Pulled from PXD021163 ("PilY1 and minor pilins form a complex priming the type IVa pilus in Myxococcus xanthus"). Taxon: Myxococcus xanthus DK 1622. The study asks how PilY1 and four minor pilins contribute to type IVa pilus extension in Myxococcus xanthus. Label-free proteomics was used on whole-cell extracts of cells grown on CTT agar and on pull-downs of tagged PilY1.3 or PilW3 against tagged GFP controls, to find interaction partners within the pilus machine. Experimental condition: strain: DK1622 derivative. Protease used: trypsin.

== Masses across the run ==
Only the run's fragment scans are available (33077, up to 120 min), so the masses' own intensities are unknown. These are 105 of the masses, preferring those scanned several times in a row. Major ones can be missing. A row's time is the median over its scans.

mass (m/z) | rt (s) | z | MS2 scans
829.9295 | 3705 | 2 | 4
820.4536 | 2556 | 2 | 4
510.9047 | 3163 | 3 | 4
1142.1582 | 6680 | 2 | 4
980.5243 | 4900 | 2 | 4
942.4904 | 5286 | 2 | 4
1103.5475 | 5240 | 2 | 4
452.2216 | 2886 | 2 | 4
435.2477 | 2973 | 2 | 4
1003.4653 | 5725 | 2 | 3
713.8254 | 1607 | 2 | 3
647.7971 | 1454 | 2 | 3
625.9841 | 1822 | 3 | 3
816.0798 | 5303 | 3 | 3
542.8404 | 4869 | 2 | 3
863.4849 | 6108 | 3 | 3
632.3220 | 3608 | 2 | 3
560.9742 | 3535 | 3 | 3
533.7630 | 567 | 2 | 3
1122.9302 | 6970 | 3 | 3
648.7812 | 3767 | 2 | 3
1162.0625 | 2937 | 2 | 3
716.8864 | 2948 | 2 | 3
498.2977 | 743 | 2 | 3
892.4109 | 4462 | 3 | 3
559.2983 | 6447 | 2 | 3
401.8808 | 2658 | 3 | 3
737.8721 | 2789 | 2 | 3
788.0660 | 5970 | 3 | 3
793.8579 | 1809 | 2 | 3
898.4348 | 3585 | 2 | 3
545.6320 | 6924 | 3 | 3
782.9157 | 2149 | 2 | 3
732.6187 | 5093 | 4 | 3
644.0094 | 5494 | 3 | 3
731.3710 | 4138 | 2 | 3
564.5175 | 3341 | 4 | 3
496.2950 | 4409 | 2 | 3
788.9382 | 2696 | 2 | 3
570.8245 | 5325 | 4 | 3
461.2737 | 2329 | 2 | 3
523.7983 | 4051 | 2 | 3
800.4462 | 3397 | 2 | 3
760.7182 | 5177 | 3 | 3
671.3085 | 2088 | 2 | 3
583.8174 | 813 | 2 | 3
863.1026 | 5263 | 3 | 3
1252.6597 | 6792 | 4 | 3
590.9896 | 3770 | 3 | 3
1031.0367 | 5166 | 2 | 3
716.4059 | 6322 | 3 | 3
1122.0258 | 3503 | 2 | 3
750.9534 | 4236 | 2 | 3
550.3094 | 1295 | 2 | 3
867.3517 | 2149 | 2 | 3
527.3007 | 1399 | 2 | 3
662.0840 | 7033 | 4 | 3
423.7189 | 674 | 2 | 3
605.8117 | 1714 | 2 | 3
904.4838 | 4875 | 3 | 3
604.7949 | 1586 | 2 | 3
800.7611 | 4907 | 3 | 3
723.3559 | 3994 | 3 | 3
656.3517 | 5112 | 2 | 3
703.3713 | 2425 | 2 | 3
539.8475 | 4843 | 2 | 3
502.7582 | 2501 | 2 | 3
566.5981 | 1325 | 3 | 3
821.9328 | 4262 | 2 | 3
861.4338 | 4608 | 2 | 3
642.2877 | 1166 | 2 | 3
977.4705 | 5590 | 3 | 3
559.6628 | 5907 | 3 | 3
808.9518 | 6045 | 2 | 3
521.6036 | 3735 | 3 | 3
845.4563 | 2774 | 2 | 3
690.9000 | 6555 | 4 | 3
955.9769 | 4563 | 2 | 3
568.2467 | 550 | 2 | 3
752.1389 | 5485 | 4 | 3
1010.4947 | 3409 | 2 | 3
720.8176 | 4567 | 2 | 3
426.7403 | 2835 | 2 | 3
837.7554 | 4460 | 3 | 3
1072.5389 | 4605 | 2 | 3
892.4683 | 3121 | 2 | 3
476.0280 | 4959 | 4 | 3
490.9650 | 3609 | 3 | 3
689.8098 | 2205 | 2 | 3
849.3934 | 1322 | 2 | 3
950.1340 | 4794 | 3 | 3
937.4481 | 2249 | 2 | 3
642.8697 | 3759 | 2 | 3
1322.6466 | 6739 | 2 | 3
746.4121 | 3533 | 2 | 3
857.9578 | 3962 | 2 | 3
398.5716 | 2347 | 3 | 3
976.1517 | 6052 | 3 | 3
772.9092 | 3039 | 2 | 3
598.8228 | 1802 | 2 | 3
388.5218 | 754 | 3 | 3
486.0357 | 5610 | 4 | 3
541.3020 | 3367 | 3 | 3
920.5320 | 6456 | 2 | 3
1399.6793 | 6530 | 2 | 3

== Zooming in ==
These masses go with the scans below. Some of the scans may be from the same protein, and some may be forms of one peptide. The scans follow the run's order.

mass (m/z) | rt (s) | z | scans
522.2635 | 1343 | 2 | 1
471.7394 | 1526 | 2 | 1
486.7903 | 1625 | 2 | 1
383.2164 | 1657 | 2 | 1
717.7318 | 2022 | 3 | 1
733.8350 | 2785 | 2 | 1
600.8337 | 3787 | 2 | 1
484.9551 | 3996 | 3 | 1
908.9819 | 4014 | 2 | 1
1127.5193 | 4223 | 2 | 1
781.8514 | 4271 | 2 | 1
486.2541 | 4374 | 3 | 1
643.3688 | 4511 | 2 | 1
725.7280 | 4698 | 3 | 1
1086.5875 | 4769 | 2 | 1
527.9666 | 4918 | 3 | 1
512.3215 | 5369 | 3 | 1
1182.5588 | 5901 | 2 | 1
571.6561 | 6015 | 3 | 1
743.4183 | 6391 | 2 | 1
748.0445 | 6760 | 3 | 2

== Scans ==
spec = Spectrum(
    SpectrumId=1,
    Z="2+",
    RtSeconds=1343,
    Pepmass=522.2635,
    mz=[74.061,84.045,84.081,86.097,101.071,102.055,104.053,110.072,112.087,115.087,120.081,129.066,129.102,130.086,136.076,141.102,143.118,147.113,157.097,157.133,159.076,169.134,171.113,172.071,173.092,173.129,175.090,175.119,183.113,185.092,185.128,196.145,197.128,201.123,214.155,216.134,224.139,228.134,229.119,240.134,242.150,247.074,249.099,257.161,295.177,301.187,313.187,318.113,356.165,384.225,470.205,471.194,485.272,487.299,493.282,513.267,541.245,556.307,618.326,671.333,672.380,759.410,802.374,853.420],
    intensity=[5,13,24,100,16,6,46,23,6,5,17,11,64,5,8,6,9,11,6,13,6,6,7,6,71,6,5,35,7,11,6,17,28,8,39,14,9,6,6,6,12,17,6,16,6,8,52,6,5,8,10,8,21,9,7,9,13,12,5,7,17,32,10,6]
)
Sequence: QIMDAPSKPG, probability 99%
Assignments:
* 86.10 = imm L/I
* 173.09 = y2+
* 313.19 = internal PSK
* 104.05 = imm M
* 214.16 = a2+
* 84.08 = imm K-NH3
* 485.27 = y5+
* 247.07 = internal MD
* 101.07 = a1+
* 216.13 = internal SK
* 84.05 = imm Q-NH3
* 541.25 = b5-H2O+
* 556.31 = y6+
* 242.15 = b2+
* 185.09 = internal PS
* 802.37 = y8+
* 470.21 = b4-H2O+
* 224.14 = b2-H2O+
* 384.23 = internal APSK
* 301.19 = y3+
* 471.19 = b4-NH3+
* 671.33 = y7+
* 295.18 = internal PSK-H2O
* 853.42 = b8-H2O+
* 318.11 = internal MDA
* 157.10 = internal PS-CO
* 356.17 = b3-NH3+

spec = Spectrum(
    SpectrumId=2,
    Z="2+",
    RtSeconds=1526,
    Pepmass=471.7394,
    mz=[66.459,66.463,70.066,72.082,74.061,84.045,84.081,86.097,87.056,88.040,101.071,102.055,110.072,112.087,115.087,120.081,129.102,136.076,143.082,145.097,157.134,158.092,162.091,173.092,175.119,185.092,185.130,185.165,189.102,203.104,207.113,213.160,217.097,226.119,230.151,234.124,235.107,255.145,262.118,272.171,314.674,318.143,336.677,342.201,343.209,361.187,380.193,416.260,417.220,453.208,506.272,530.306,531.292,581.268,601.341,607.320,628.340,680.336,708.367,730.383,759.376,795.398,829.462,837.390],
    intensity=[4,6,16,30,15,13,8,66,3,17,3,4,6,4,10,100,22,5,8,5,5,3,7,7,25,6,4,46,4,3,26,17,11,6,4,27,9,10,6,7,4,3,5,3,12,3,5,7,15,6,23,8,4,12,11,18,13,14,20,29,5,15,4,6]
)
Sequence: FSTTYAPR, probability 99%
Assignments:
* 120.08 = imm F
* 207.11 = a2+
* 175.12 = y1+
* 506.27 = y4+
* 708.37 = y6+
* 607.32 = y5+
* 70.07 = imm P
* 74.06 = imm T
* 795.40 = y7+
* 343.21 = y3+
* 217.10 = b2-H2O+
* 255.15 = y2-NH3+
* 235.11 = b2+
* 272.17 = y2+
* 136.08 = imm Y
* 112.09 = imm R-NH3
* 318.14 = b3-H2O+
* 158.09 = y1-NH3+

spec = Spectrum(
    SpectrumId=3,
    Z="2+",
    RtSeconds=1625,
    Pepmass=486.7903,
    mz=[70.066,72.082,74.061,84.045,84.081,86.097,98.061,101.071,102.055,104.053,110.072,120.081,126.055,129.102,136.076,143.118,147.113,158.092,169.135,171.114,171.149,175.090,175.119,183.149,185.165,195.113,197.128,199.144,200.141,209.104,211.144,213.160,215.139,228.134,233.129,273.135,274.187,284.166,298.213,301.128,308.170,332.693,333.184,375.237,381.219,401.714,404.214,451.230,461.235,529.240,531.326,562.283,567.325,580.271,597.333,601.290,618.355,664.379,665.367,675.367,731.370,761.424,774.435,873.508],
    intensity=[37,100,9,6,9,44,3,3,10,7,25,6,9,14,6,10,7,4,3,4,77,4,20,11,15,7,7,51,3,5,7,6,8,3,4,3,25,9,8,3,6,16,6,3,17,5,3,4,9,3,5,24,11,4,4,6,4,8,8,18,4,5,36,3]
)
Sequence: VVVLTGAGEK, probability 99%
Assignments:
* 72.08 = imm V
* 171.15 = a2+
* 199.14 = b2+
* 86.10 = imm L/I
* 774.44 = y8+
* 562.28 = y6+
* 675.37 = y7+
* 185.17 = internal VL-CO
* 129.10 = y1-H2O+
* 102.06 = imm E
* 84.08 = imm K-NH3
* 74.06 = imm T
* 461.24 = y5+
* 215.14 = internal LT
* 298.21 = b3+
* 147.11 = y1+
* 197.13 = internal LT-H2O
* 213.16 = internal VL
* 84.05 = imm E-H2O
* 873.51 = y9+
* 404.21 = y4+
* 273.14 = y6-NH3++

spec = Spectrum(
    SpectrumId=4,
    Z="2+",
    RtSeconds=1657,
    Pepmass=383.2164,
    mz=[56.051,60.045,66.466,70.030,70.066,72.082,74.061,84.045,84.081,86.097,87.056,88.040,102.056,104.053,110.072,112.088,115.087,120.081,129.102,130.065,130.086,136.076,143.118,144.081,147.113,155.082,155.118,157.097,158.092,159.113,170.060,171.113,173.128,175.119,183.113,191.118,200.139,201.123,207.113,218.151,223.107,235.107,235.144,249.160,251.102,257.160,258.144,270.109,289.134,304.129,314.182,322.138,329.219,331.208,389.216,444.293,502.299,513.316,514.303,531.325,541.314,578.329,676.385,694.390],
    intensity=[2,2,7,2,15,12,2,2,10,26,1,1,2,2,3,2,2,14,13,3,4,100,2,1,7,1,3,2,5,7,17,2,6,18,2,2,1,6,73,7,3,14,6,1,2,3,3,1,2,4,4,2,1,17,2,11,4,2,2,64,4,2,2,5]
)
Sequence: AYSLGVR, probability 99%
Assignments:
* 136.08 = imm Y
* 207.11 = a2+
* 531.33 = y5+
* 86.10 = imm L/I
* 175.12 = y1+
* 331.21 = y3+
* 235.11 = b2+
* 129.10 = internal GV-CO
* 72.08 = imm V
* 444.29 = y4+
* 201.12 = internal SL
* 173.13 = internal SL-CO
* 158.09 = y1-NH3+
* 694.39 = y6+
* 314.18 = y3-NH3+
* 304.13 = b3-H2O+
* 257.16 = y2-NH3+
* 258.14 = internal SLG
* 223.11 = internal YS-CO
* 112.09 = imm R-NH3
* 322.14 = b3+
* 514.30 = y5-NH3+
* 157.10 = internal GV
* 513.32 = y5-H2O+
* 60.05 = imm S
* 251.10 = internal YS
* 171.11 = internal LG
* 183.11 = internal SL-H2O
* 143.12 = internal LG-CO

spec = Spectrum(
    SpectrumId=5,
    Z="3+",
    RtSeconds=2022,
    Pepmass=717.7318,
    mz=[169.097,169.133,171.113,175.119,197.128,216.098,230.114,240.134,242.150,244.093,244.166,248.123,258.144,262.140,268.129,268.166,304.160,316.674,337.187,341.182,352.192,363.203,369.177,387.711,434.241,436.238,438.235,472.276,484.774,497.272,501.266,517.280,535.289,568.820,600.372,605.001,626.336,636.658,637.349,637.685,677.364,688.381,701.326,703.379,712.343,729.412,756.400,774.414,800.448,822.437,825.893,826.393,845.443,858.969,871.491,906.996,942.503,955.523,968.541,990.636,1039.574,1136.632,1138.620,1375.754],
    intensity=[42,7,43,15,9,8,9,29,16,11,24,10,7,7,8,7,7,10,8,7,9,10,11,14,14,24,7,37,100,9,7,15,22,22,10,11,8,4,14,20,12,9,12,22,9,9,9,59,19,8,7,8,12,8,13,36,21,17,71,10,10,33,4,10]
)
Sequence: VAAPPPAATPAAPAPAAEKPVEK, probability 90%
Assignments:
* 484.77 = y9++
* 968.54 = y9+
* 171.11 = b2+
* 169.10 = internal AP
* 472.28 = y4+
* 907.00 = y19++
* 1136.63 = y11+
* 240.13 = internal AAP
* 568.82 = y11++
* 535.29 = internal PPPAAT
* 637.69 = y20+++ M+1
* 800.45 = y7+
* 955.52 = y20++
* 242.15 = b3+
* 434.24 = internal PPPAA
* 637.35 = y20+++
* 871.49 = y8+
* 369.18 = internal PAAE
* 363.20 = internal APPP
* 1375.75 = y14+
* 1039.57 = y10+
* 600.37 = y5+
* 197.13 = internal PV
* 497.27 = internal PAAEK
* 688.38 = y14++
* 729.41 = y6+
* 337.19 = internal AAPP
* 341.18 = internal PAAT
* 438.24 = internal PPAAT
* 169.13 = internal PV-CO
* 258.14 = y2-H2O+

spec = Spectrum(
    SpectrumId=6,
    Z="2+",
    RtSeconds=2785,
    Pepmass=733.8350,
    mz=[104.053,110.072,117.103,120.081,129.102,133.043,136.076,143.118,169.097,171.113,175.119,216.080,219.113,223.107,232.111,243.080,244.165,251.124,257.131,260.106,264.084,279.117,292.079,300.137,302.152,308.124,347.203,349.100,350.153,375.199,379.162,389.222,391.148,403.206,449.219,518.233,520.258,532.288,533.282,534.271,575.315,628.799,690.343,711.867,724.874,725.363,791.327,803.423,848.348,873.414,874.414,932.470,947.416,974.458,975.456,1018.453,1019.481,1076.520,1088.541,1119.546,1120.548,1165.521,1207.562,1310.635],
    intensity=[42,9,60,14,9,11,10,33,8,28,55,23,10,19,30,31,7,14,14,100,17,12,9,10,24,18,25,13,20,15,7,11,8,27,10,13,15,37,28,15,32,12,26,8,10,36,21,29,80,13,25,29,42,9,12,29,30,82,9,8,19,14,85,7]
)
Sequence: VC(cam)MGSELDTVAER, probability 99%
Assignments:
* 260.11 = b2+
* 1207.56 = y11+
* 1076.52 = y10+
* 175.12 = y1+
* 104.05 = imm M
* 575.32 = y5+
* 232.11 = a2+
* 803.42 = y7+
* 932.47 = y8+
* 690.34 = y6+
* 375.20 = y3+
* 349.10 = internal C(cam)MG
* 133.04 = imm C(cam)
* 391.15 = b3+

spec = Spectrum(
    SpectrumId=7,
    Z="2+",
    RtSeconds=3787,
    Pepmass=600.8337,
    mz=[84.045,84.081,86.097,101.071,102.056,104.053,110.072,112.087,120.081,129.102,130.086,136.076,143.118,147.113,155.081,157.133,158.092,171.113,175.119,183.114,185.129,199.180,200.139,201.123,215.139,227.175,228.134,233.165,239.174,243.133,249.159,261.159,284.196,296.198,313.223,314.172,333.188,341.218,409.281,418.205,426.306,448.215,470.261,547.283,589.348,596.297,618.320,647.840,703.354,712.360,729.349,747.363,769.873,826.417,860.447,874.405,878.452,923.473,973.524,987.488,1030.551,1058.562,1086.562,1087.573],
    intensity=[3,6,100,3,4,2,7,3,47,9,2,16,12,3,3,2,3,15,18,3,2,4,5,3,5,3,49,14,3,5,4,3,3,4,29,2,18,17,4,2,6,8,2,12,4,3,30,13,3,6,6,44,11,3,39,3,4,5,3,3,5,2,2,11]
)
Sequence: LGGLLEAVDSAR, probability 99%
Assignments:
* 86.10 = imm L/I
* 228.13 = b3+
* 747.36 = y7+
* 860.45 = y8+
* 618.32 = y6+
* 313.22 = a4+
* 175.12 = y1+
* 333.19 = y3+
* 341.22 = b4+
* 171.11 = b2+
* 547.28 = y5+
* 143.12 = a2+
* 1087.57 = y11+
* 448.22 = y4+
* 729.35 = y7-H2O+
* 215.14 = internal LE-CO
* 1030.55 = y10+
* 243.13 = internal LE
* 200.14 = a3+
* 199.18 = internal LL-CO
* 102.06 = imm E
* 227.18 = internal LL
* 84.05 = imm E-H2O
* 973.52 = y9+
* 112.09 = imm R-NH3
* 158.09 = y1-NH3+
* 284.20 = internal GLL
* 314.17 = internal LEA

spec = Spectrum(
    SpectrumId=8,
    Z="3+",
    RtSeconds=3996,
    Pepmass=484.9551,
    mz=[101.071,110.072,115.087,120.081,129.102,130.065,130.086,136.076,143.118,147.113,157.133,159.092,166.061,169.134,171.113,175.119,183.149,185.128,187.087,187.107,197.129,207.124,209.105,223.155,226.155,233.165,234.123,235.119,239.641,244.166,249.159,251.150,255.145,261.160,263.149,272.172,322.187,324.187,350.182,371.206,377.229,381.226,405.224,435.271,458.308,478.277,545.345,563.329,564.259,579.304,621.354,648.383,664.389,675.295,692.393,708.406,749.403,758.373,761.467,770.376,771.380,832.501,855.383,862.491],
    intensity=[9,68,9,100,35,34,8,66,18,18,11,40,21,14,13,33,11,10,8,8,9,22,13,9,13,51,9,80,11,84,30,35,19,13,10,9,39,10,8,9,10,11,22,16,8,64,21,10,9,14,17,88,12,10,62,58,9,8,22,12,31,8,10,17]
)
Sequence: LHALWALGLPHPK, probability 99%
Assignments:
* 648.38 = y6+
* 244.17 = y2+
* 110.07 = imm H
* 478.28 = y4+
* 692.39 = b6+
* 159.09 = imm W
* 322.19 = b3+
* 129.10 = y1-H2O+
* 251.15 = b2+
* 405.22 = internal GLPH
* 761.47 = y7+
* 147.11 = y1+
* 621.35 = b5+
* 862.49 = b8+
* 435.27 = b4+
* 226.16 = y2-H2O+
* 664.39 = a6+
* 381.23 = y3+
* 239.64 = y4++
* 223.16 = a2+
* 371.21 = internal ALW
* 130.09 = y1-NH3+
* 832.50 = y8+

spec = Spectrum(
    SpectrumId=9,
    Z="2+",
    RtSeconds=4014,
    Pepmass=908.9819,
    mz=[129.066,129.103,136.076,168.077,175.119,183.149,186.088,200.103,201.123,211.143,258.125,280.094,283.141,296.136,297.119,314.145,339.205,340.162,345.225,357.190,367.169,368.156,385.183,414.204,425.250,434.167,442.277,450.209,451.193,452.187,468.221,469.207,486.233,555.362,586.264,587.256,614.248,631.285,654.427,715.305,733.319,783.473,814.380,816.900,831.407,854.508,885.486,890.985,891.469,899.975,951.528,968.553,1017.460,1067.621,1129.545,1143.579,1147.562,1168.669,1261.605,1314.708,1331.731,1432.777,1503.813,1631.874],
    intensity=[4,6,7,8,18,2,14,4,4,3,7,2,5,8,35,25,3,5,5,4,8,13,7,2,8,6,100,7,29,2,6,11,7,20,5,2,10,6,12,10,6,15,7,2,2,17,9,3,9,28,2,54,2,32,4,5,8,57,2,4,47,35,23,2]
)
Sequence: QGQATYTVNAEVIPGLR, probability 99%
Assignments:
* 442.28 = y4+
* 1168.67 = y11+
* 968.55 = y9+
* 1331.73 = y12+
* 297.12 = b3-NH3+
* 1432.78 = y13+
* 1067.62 = y10+
* 899.98 = prec-H2O++
* 314.15 = b3+
* 1503.81 = y14+
* 555.36 = y5+
* 175.12 = y1+
* 854.51 = y8+
* 783.47 = y7+
* 186.09 = b2+
* 368.16 = b4-NH3+
* 654.43 = y6+
* 469.21 = b5-NH3+
* 168.08 = b2-H2O+
* 367.17 = b4-H2O+
* 425.25 = y4-NH3+
* 296.14 = b3-H2O+
* 486.23 = b5+
* 136.08 = imm Y
* 385.18 = b4+
* 468.22 = b5-H2O+
* 733.32 = b7-NH3+
* 631.29 = b6-H2O+
* 345.23 = y3+
* 357.19 = a4+
* 200.10 = internal QA
* 1314.71 = y12-NH3+
* 201.12 = internal TV
* 211.14 = internal IP
* 1017.46 = b10-NH3+
* 831.41 = b8-H2O+
* 951.53 = y9-NH3+
* 1631.87 = y15+
* 183.15 = internal IP-CO

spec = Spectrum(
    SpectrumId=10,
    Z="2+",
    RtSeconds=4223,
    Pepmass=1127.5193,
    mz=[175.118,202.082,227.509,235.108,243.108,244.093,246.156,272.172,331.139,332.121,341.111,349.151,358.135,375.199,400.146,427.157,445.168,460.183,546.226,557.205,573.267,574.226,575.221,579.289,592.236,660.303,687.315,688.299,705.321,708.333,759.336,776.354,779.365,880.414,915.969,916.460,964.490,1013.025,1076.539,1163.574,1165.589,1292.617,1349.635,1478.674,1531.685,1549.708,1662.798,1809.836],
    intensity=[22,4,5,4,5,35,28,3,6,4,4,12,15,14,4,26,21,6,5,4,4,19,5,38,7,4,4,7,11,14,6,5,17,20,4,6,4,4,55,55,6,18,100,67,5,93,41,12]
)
Sequence: DQNSFLAEGESPVTAEGFEAR, probability 99%
Assignments:
* 1349.64 = y13+
* 1549.71 = y15+
* 1478.67 = y14+
* 1076.54 = y10+
* 1163.57 = y11+
* 1662.80 = y16+
* 579.29 = y5+
* 244.09 = b2+
* 246.16 = y2+
* 427.16 = b4-H2O+
* 175.12 = y1+
* 445.17 = b4+
* 880.41 = y8+
* 574.23 = b5-H2O+
* 1292.62 = y12+
* 779.37 = y7+
* 358.14 = b3+
* 708.33 = y6+
* 375.20 = y3+
* 349.15 = internal NSF
* 705.32 = b6+
* 688.30 = b6-NH3+
* 592.24 = b5+
* 331.14 = internal NSF-H2O
* 759.34 = b7-NH3+
* 243.11 = internal QN
* 776.35 = b7+
* 235.11 = internal SF
* 687.32 = b6-H2O+
* 341.11 = b3-NH3+
* 202.08 = internal NS

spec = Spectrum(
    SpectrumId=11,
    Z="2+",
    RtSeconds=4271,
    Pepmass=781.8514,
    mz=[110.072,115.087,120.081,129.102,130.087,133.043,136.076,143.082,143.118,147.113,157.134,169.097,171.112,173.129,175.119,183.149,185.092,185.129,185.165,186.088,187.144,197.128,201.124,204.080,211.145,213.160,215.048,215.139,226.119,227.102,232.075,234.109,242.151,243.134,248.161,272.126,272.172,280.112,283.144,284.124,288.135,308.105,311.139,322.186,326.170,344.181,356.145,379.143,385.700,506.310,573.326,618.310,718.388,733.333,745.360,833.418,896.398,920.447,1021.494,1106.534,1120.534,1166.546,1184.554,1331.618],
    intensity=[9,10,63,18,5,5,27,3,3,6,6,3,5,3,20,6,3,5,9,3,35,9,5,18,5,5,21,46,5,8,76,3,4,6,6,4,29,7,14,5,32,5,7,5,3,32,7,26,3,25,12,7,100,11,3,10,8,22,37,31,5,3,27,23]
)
Sequence: AC(cam)FYTSDPDALFR, probability 99%
Assignments:
* 718.39 = y6+
* 232.08 = b2+
* 120.08 = imm F
* 1021.49 = y9+
* 136.08 = imm Y
* 1184.55 = y10+
* 379.14 = b3+
* 506.31 = y4+
* 1331.62 = y11+
* 920.45 = y8+
* 175.12 = y1+
* 204.08 = a2+
* 283.14 = internal FY-CO
* 833.42 = y7+
* 280.11 = internal C(cam)F-CO
* 311.14 = internal FY
* 157.13 = internal AL-CO
* 322.19 = y2+
* 133.04 = imm C(cam)
* 185.13 = internal AL
* 308.11 = internal C(cam)F
* 284.12 = internal PDA
* 1166.55 = y10-H2O+
Probable co-eluting peptide: TLELPLYDGDVEAK (2+), giving y1+ 147.11, b2+ 215.14, b3+ 344.18, y6+ 618.31, y7+ 733.33, y8+ 896.40, y10+ 1106.53

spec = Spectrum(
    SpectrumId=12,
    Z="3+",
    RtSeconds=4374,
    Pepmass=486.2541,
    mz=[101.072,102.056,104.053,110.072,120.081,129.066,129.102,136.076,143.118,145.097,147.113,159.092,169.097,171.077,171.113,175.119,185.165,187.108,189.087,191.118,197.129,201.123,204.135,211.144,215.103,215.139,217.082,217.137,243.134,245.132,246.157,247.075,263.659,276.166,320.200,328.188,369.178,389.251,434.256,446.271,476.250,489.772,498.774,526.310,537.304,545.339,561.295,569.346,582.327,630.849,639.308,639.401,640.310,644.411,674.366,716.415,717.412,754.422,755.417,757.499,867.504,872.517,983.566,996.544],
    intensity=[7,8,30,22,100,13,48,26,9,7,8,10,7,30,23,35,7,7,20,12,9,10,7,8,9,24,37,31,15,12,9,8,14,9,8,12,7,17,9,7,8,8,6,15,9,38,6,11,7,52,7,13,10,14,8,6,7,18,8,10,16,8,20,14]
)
Sequence: TDMLELDLHLTR, probability 99%
Assignments:
* 217.08 = b2+
* 175.12 = y1+
* 104.05 = imm M
* 110.07 = imm H
* 189.09 = a2+
* 754.42 = y6+
* 389.25 = y3+
* 867.50 = y7+
* 526.31 = y4+
* 996.54 = y8+
* 263.66 = y4++
* 276.17 = y2+
* 434.26 = y7++
* 320.20 = y5++
* 102.06 = imm E
* 489.77 = y8-H2O++
* 498.77 = y8++

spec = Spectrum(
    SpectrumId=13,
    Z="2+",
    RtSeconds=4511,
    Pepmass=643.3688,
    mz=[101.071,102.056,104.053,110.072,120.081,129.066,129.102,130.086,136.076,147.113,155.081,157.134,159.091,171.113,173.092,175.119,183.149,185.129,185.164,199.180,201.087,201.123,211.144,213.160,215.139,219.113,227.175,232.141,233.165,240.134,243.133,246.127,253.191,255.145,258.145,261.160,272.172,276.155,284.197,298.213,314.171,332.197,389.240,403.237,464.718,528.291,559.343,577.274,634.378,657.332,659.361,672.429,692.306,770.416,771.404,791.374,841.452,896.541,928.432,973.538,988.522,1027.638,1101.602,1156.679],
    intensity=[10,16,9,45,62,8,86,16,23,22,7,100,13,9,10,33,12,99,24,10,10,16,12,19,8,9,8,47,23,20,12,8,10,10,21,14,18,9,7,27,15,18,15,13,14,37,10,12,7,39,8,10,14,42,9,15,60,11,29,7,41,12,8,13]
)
Sequence: LALFALEGQAPR, probability 99%
Assignments:
* 157.13 = a2+
* 185.13 = b2+
* 120.08 = imm F
* 841.45 = y8+
* 770.42 = y7+
* 988.52 = y9+
* 657.33 = y6+
* 528.29 = y5+
* 175.12 = y1+
* 298.21 = b3+
* 233.17 = internal LF-CO
* 332.20 = internal ALF
* 272.17 = y2+
* 102.06 = imm E
* 261.16 = internal LF
* 403.24 = internal ALFA
* 243.13 = internal LE
* 255.15 = y2-NH3+
* 101.07 = imm Q
* 219.11 = internal FA
* 215.14 = internal LE-CO
* 1101.60 = y10+
Probable co-eluting peptide: AIEAAGADWIHVDVMDGR (3+), giving y2+ 232.14, b3+ 314.17, y5+ 577.27, y6+ 692.31, y7+ 791.37, y8+ 928.43

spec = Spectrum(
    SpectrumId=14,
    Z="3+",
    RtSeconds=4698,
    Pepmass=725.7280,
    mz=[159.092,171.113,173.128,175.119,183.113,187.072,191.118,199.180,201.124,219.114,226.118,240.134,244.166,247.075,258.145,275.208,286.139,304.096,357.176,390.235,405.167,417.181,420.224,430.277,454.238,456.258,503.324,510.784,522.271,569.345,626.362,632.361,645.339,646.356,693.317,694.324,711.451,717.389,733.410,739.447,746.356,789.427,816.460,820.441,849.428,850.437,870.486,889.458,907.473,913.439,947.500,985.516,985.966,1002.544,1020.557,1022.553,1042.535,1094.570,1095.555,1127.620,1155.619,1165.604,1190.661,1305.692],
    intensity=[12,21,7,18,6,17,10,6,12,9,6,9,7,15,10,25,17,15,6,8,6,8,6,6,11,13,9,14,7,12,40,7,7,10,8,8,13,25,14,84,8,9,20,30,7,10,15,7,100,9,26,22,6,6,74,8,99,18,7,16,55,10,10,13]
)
Sequence: RAVELGLMDGIISSTELDKK, probability 99%
Assignments:
* 907.47 = y8+
* 1042.54 = b10+
* 739.45 = b7+
* 1020.56 = y9+
* 1155.62 = b11+
* 626.36 = b6+
* 820.44 = y7+
* 275.21 = y2+
* 985.52 = b9+
* 171.11 = internal AV
* 286.14 = internal DGI
* 1127.62 = a11+
* 870.49 = b8+
* 247.08 = internal MD
* 304.10 = internal MDG
* 733.41 = y6+
* 510.78 = y9++
* 1305.69 = y12+
* 711.45 = a7+
* 456.26 = b4+
* 569.35 = b5+
* 201.12 = internal IS
* 454.24 = y8++
* 1190.66 = y11+
* 503.32 = y4+
* 390.24 = y3+
* 417.18 = internal GLMD
* 632.36 = y5+
* 889.46 = y8-H2O+
* 173.13 = internal IS-CO
* 1002.54 = y9-H2O+
* 183.11 = internal IS-H2O

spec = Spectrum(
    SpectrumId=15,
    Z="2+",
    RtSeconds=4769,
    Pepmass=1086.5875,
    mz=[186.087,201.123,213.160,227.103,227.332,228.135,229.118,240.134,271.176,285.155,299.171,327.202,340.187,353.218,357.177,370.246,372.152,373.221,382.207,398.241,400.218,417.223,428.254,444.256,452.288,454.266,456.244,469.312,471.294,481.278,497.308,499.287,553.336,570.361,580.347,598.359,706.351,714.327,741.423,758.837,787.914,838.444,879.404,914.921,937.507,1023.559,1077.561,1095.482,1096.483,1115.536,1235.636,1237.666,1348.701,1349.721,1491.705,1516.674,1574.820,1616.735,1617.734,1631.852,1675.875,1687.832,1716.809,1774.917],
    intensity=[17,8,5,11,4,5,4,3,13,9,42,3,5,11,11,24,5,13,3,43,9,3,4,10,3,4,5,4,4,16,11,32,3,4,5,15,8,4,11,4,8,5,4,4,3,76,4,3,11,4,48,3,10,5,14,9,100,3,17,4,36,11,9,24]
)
Sequence: GGALVVTPELPDPANPSLAPTR, probability 99%
Assignments:
* 1574.82 = y15+
* 1023.56 = y10+
* 1235.64 = y12+
* 398.24 = b5+
* 299.17 = b4+
* 1675.88 = y16+
* 370.25 = a5+
* 1774.92 = y17+
* 186.09 = b3+
* 598.36 = b7+
* 271.18 = a4+
* 373.22 = y3+
* 741.42 = y7+
* 497.31 = b6+
* 227.10 = internal PE
* 444.26 = y4+
* 201.12 = internal VT
* 787.91 = y15++
* 213.16 = internal LV
* 580.35 = b7-H2O+
* 340.19 = internal PEL
* 838.44 = y16++
* 570.36 = a7+
* 469.31 = a6+
* 937.51 = y18++

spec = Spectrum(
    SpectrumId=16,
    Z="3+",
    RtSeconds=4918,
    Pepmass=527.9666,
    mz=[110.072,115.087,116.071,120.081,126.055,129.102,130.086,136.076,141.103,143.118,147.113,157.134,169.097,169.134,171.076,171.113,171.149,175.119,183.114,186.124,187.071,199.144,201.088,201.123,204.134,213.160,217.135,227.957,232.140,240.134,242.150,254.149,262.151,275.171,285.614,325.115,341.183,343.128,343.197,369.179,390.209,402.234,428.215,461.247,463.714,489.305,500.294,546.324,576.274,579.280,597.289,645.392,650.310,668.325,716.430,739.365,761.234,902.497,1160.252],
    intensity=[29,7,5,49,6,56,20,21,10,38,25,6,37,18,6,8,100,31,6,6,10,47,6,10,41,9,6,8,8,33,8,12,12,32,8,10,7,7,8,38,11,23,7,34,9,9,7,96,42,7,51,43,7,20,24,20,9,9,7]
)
Sequence: VVPAAELDAAVGTLAGK, probability 99%
Assignments:
* 171.15 = a2+
* 546.32 = y6+
* 129.10 = y1-H2O+
* 597.29 = internal PAAELD
* 199.14 = b2+
* 645.39 = y7+
* 204.13 = y2+
* 369.18 = internal PAAE
* 240.13 = internal PAA
* 275.17 = y3+
* 147.11 = y1+
* 716.43 = y8+
* 130.09 = y1-NH3+
* 489.31 = y5+
* 902.50 = y10+
* 343.20 = internal GTLA
* 242.15 = internal AAV
* 186.12 = y2-H2O+

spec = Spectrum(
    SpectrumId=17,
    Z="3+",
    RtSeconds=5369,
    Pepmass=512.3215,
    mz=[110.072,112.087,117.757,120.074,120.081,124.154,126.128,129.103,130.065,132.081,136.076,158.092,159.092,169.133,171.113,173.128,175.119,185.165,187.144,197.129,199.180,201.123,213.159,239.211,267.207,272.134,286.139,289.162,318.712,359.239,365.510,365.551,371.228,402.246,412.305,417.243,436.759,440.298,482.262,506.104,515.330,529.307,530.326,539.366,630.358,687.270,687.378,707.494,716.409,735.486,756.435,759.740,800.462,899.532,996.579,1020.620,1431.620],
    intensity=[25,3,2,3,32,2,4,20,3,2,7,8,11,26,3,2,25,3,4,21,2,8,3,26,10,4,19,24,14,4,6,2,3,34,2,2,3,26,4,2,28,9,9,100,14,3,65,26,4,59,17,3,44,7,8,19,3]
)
Sequence: RIAVVPVLGDIIGGR, probability 99%
Assignments:
* 539.37 = b5+
* 687.38 = y7+
* 735.49 = b7+
* 800.46 = y8+
* 402.25 = y4+
* 515.33 = y5+
* 169.13 = internal VP-CO
* 440.30 = b4+
* 707.49 = a7+
* 175.12 = y1+
* 289.16 = y3+
* 197.13 = internal VP
* 286.14 = internal LGD
* 1020.62 = b10+
* 318.71 = b6++
* 630.36 = y6+
* 996.58 = y10+
* 158.09 = y1-NH3+
* 899.53 = y9+
* 272.13 = y3-NH3+
* 482.26 = internal PVLGD
* 359.24 = b7-H2O++
* 171.11 = internal AV
* 213.16 = internal VL
* 112.09 = imm R-NH3
* 185.17 = internal VL-CO
* 412.31 = a4+

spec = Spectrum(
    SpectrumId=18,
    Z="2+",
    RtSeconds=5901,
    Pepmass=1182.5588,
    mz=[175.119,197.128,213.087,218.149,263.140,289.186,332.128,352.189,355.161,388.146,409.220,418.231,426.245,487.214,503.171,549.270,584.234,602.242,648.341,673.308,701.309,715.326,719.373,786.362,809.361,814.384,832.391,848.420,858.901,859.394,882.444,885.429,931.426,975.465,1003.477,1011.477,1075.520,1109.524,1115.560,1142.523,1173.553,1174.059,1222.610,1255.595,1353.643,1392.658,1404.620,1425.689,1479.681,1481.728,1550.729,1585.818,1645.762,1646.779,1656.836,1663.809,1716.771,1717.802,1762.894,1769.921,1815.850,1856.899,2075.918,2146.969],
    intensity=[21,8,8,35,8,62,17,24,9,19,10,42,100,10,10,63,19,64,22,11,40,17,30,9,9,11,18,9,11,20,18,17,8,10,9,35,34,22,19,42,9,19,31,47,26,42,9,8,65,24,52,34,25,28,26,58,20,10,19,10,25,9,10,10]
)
Sequence: VDSGGGEVLASHLMYEAVMEAAK, probability 99%
Assignments:
* 1479.68 = y13+
* 602.24 = b7+
* 549.27 = y5+
* 289.19 = y3+
* 1663.81 = y15+
* 1550.73 = y14+
* 1255.60 = y11+
* 1142.52 = y10+
* 418.23 = y4+
* 1392.66 = y12+
* 701.31 = b8+
* 218.15 = y2+
* 1011.48 = y9+
* 1075.52 = y21++
* 1222.61 = b13+
* 719.37 = y7+
* 1646.78 = y15-NH3+
* 1353.64 = b14+
* 1645.76 = b16+
* 1815.85 = b18+
* 1109.52 = b12+
* 648.34 = y6+
* 1716.77 = b17+
* 1762.89 = y16+
* 584.23 = b7-H2O+
* 1174.06 = prec-NH3++
* 885.43 = b10+
* 332.13 = internal MEA
* 673.31 = a8+
* 858.90 = b17++
* 814.38 = b9+
* 2146.97 = b21+
* 409.22 = internal LASH
* 2075.92 = b20+
* 1173.55 = prec-H2O++
* 1003.48 = y19++
* 848.42 = y8+

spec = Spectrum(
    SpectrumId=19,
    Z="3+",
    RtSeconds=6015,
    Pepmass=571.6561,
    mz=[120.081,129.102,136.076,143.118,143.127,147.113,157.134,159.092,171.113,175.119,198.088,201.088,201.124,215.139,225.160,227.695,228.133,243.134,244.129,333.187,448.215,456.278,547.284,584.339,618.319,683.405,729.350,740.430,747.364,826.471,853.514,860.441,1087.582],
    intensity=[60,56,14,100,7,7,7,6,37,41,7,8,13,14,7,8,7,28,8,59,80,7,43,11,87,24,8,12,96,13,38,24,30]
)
Relative to scan 7, the neutral mass is about 512.29 Da heavier. Shared peaks include that scan's y1+, y3+, y4+, y5+, y6+, y7+, y8+ and y11+. Moved by the same mass: scan 7's b2+ to 683.41 (b7+ here), b3+ to 740.43 (b8+ here), b4+ to 853.51 (b9+ here).
Sequence: GLVDKLGGLLEAVDSAR, probability 99%
Assignments:
* 143.12 = a2+
* 747.36 = y7+
* 618.32 = y6+
* 448.22 = y4+
* 333.19 = y3+
* 547.28 = y5+
* 175.12 = y1+
* 853.51 = b9+
* 171.11 = b2+
* 1087.58 = y11+
* 243.13 = internal LE
* 860.44 = y8+
* 683.41 = b7+
* 215.14 = internal LE-CO
* 740.43 = b8+
* 244.13 = internal DK
* 729.35 = y7-H2O+
* 201.09 = internal EA
* 228.13 = internal LGG
* 456.28 = internal LVDK

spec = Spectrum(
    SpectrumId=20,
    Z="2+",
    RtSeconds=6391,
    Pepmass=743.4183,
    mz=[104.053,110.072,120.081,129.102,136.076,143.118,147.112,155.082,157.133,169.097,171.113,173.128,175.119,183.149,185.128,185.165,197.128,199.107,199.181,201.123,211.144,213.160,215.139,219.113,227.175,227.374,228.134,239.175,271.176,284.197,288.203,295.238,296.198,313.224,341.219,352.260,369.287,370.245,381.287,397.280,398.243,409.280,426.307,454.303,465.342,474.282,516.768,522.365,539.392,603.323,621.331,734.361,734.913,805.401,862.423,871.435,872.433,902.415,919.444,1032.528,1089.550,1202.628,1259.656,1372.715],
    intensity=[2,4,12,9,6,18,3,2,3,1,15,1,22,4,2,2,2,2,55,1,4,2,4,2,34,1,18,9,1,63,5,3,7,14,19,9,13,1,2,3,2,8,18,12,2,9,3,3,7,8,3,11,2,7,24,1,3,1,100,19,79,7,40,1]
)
Sequence: LLGLGLGGAMEWIR, probability 99%
Assignments:
* 919.44 = y8+
* 1089.55 = y10+
* 284.20 = b3+
* 199.18 = a2+
* 1259.66 = y12+
* 227.18 = b2+
* 862.42 = y7+
* 175.12 = y1+
* 1032.53 = y9+
* 341.22 = internal LGLG
* 228.13 = internal GLG
* 143.12 = internal LG-CO
* 426.31 = a5+
* 171.11 = internal LG
* 369.29 = a4+
* 454.30 = b5+
* 734.36 = y5+
* 474.28 = y3+
* 603.32 = y4+
* 805.40 = y6+
* 1202.63 = y11+
* 288.20 = y2+
* 621.33 = y12-H2O++
* 397.28 = b4+
* 516.77 = y9++
* 104.05 = imm M
* 902.42 = y8-NH3+
* 271.18 = y2-NH3+

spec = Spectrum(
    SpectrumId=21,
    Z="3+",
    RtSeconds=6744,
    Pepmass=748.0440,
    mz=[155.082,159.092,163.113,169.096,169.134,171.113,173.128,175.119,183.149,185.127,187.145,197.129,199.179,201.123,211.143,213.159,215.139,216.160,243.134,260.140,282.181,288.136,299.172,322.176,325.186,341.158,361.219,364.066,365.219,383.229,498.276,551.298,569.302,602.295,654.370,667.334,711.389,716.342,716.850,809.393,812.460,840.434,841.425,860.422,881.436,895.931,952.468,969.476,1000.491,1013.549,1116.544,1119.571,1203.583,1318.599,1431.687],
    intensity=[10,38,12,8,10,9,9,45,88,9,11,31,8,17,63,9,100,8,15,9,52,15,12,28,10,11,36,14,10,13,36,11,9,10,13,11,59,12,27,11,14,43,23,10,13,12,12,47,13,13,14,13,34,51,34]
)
Sequence: ELPLATWLDSFEEGGVHSVR, probability 99%
Assignments:
* 215.14 = a2+
* 183.15 = internal LP-CO
* 211.14 = internal LP
* 711.39 = y7+
* 282.18 = internal PLA
* 1318.60 = y12+
* 969.48 = y9+
* 175.12 = y1+
* 840.43 = y8+
* 159.09 = imm W
* 498.28 = y4+
* 361.22 = y3+
* 1203.58 = y11+
* 1431.69 = y13+
* 322.18 = b3-H2O+
* 243.13 = b2+
* 288.14 = internal TW
* 1116.54 = y10+
* 1000.49 = y18++
* 383.23 = internal PLAT
* 654.37 = y6+
* 299.17 = y5++
* 716.34 = y13++
* 667.33 = y18+++
* 809.39 = y14++
* 602.30 = y11++
* 260.14 = internal TW-CO
* 185.13 = internal LA

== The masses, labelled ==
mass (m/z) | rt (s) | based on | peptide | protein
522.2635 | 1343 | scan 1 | QIMDAPSKPG | Glycerophosphoryl diester phosphodiesterase family protein (Q1D962)
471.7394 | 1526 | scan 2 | FSTTYAPR | sppA
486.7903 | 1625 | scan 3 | VVVLTGAGEK | Enoyl-CoA hydratase/isomerase family protein (Q1D8U4)
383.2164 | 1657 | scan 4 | AYSLGVR | Uncharacterized protein (Q1CYR5)
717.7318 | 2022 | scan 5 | VAAPPPAATPAAPAPAAEKPVEK | accB
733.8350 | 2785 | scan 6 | VC(cam)MGSELDTVAER | Glycerophosphoryl diester phosphodiesterase family protein (Q1D962)
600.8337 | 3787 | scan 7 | LGGLLEAVDSAR | sppA
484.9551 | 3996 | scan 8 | LHALWALGLPHPK | sppA
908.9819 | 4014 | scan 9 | QGQATYTVNAEVIPGLR | sppA
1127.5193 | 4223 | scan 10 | DQNSFLAEGESPVTAEGFEAR | Uncharacterized protein (Q1CYR5)
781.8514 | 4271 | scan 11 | AC(cam)FYTSDPDALFR | Uncharacterized protein (Q1CYR5)
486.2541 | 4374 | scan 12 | TDMLELDLHLTR | Glycerophosphoryl diester phosphodiesterase family protein (Q1D962)
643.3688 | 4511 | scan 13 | LALFALEGQAPR | Uncharacterized protein (Q1CYR5)
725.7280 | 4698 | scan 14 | RAVELGLMDGIISSTELDKK | sppA
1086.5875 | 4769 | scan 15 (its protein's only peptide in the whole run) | GGALVVTPELPDPANPSLAPTR | Prolyl 4-hydroxylase alpha subunit Fe(2+) 2OG dioxygenase domain-containing protein (Q1D9Q1) (rests on one peptide)
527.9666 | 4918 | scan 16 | VVPAAELDAAVGTLAGK | Enoyl-CoA hydratase/isomerase family protein (Q1D8U4)
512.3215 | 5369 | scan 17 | RIAVVPVLGDIIGGR | sppA
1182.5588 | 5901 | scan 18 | VDSGGGEVLASHLMYEAVMEAAK | sppA
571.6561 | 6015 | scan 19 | GLVDKLGGLLEAVDSAR | sppA
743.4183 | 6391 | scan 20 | LLGLGLGGAMEWIR | sppA
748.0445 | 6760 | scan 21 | ELPLATWLDSFEEGGVHSVR | Uncharacterized protein (Q1CYR5)

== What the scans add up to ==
- Scans 1, 6 and 12: 3 peptides of Glycerophosphoryl diester phosphodiesterase family protein (MXAN_2592, Q1D962). These scans cover residues 44-55, 154-166 and 264-273 of its 273 residues.
- Scans 2, 7, 8, 9, 14, 17, 18, 19 and 20: 9 peptides of Signal peptide peptidase SppA, 36K type (sppA, Q1D9H3). These scans cover residues 91-104, 210-226, 475-507, 517-524, 536-550, 587-609 and 737-753 of its 832 residues.
- Scans 3 and 16: 2 peptides of Enoyl-CoA hydratase/isomerase family protein (MXAN_2712, Q1D8U4). These scans cover residues 51-60 and 182-198 of its 260 residues.
- Scans 4, 10, 11, 13 and 21: 5 peptides of Uncharacterized protein (MXAN_6333, Q1CYR5). These scans cover residues 84-90, 96-115, 252-264, 313-333 and 455-466 of its 569 residues.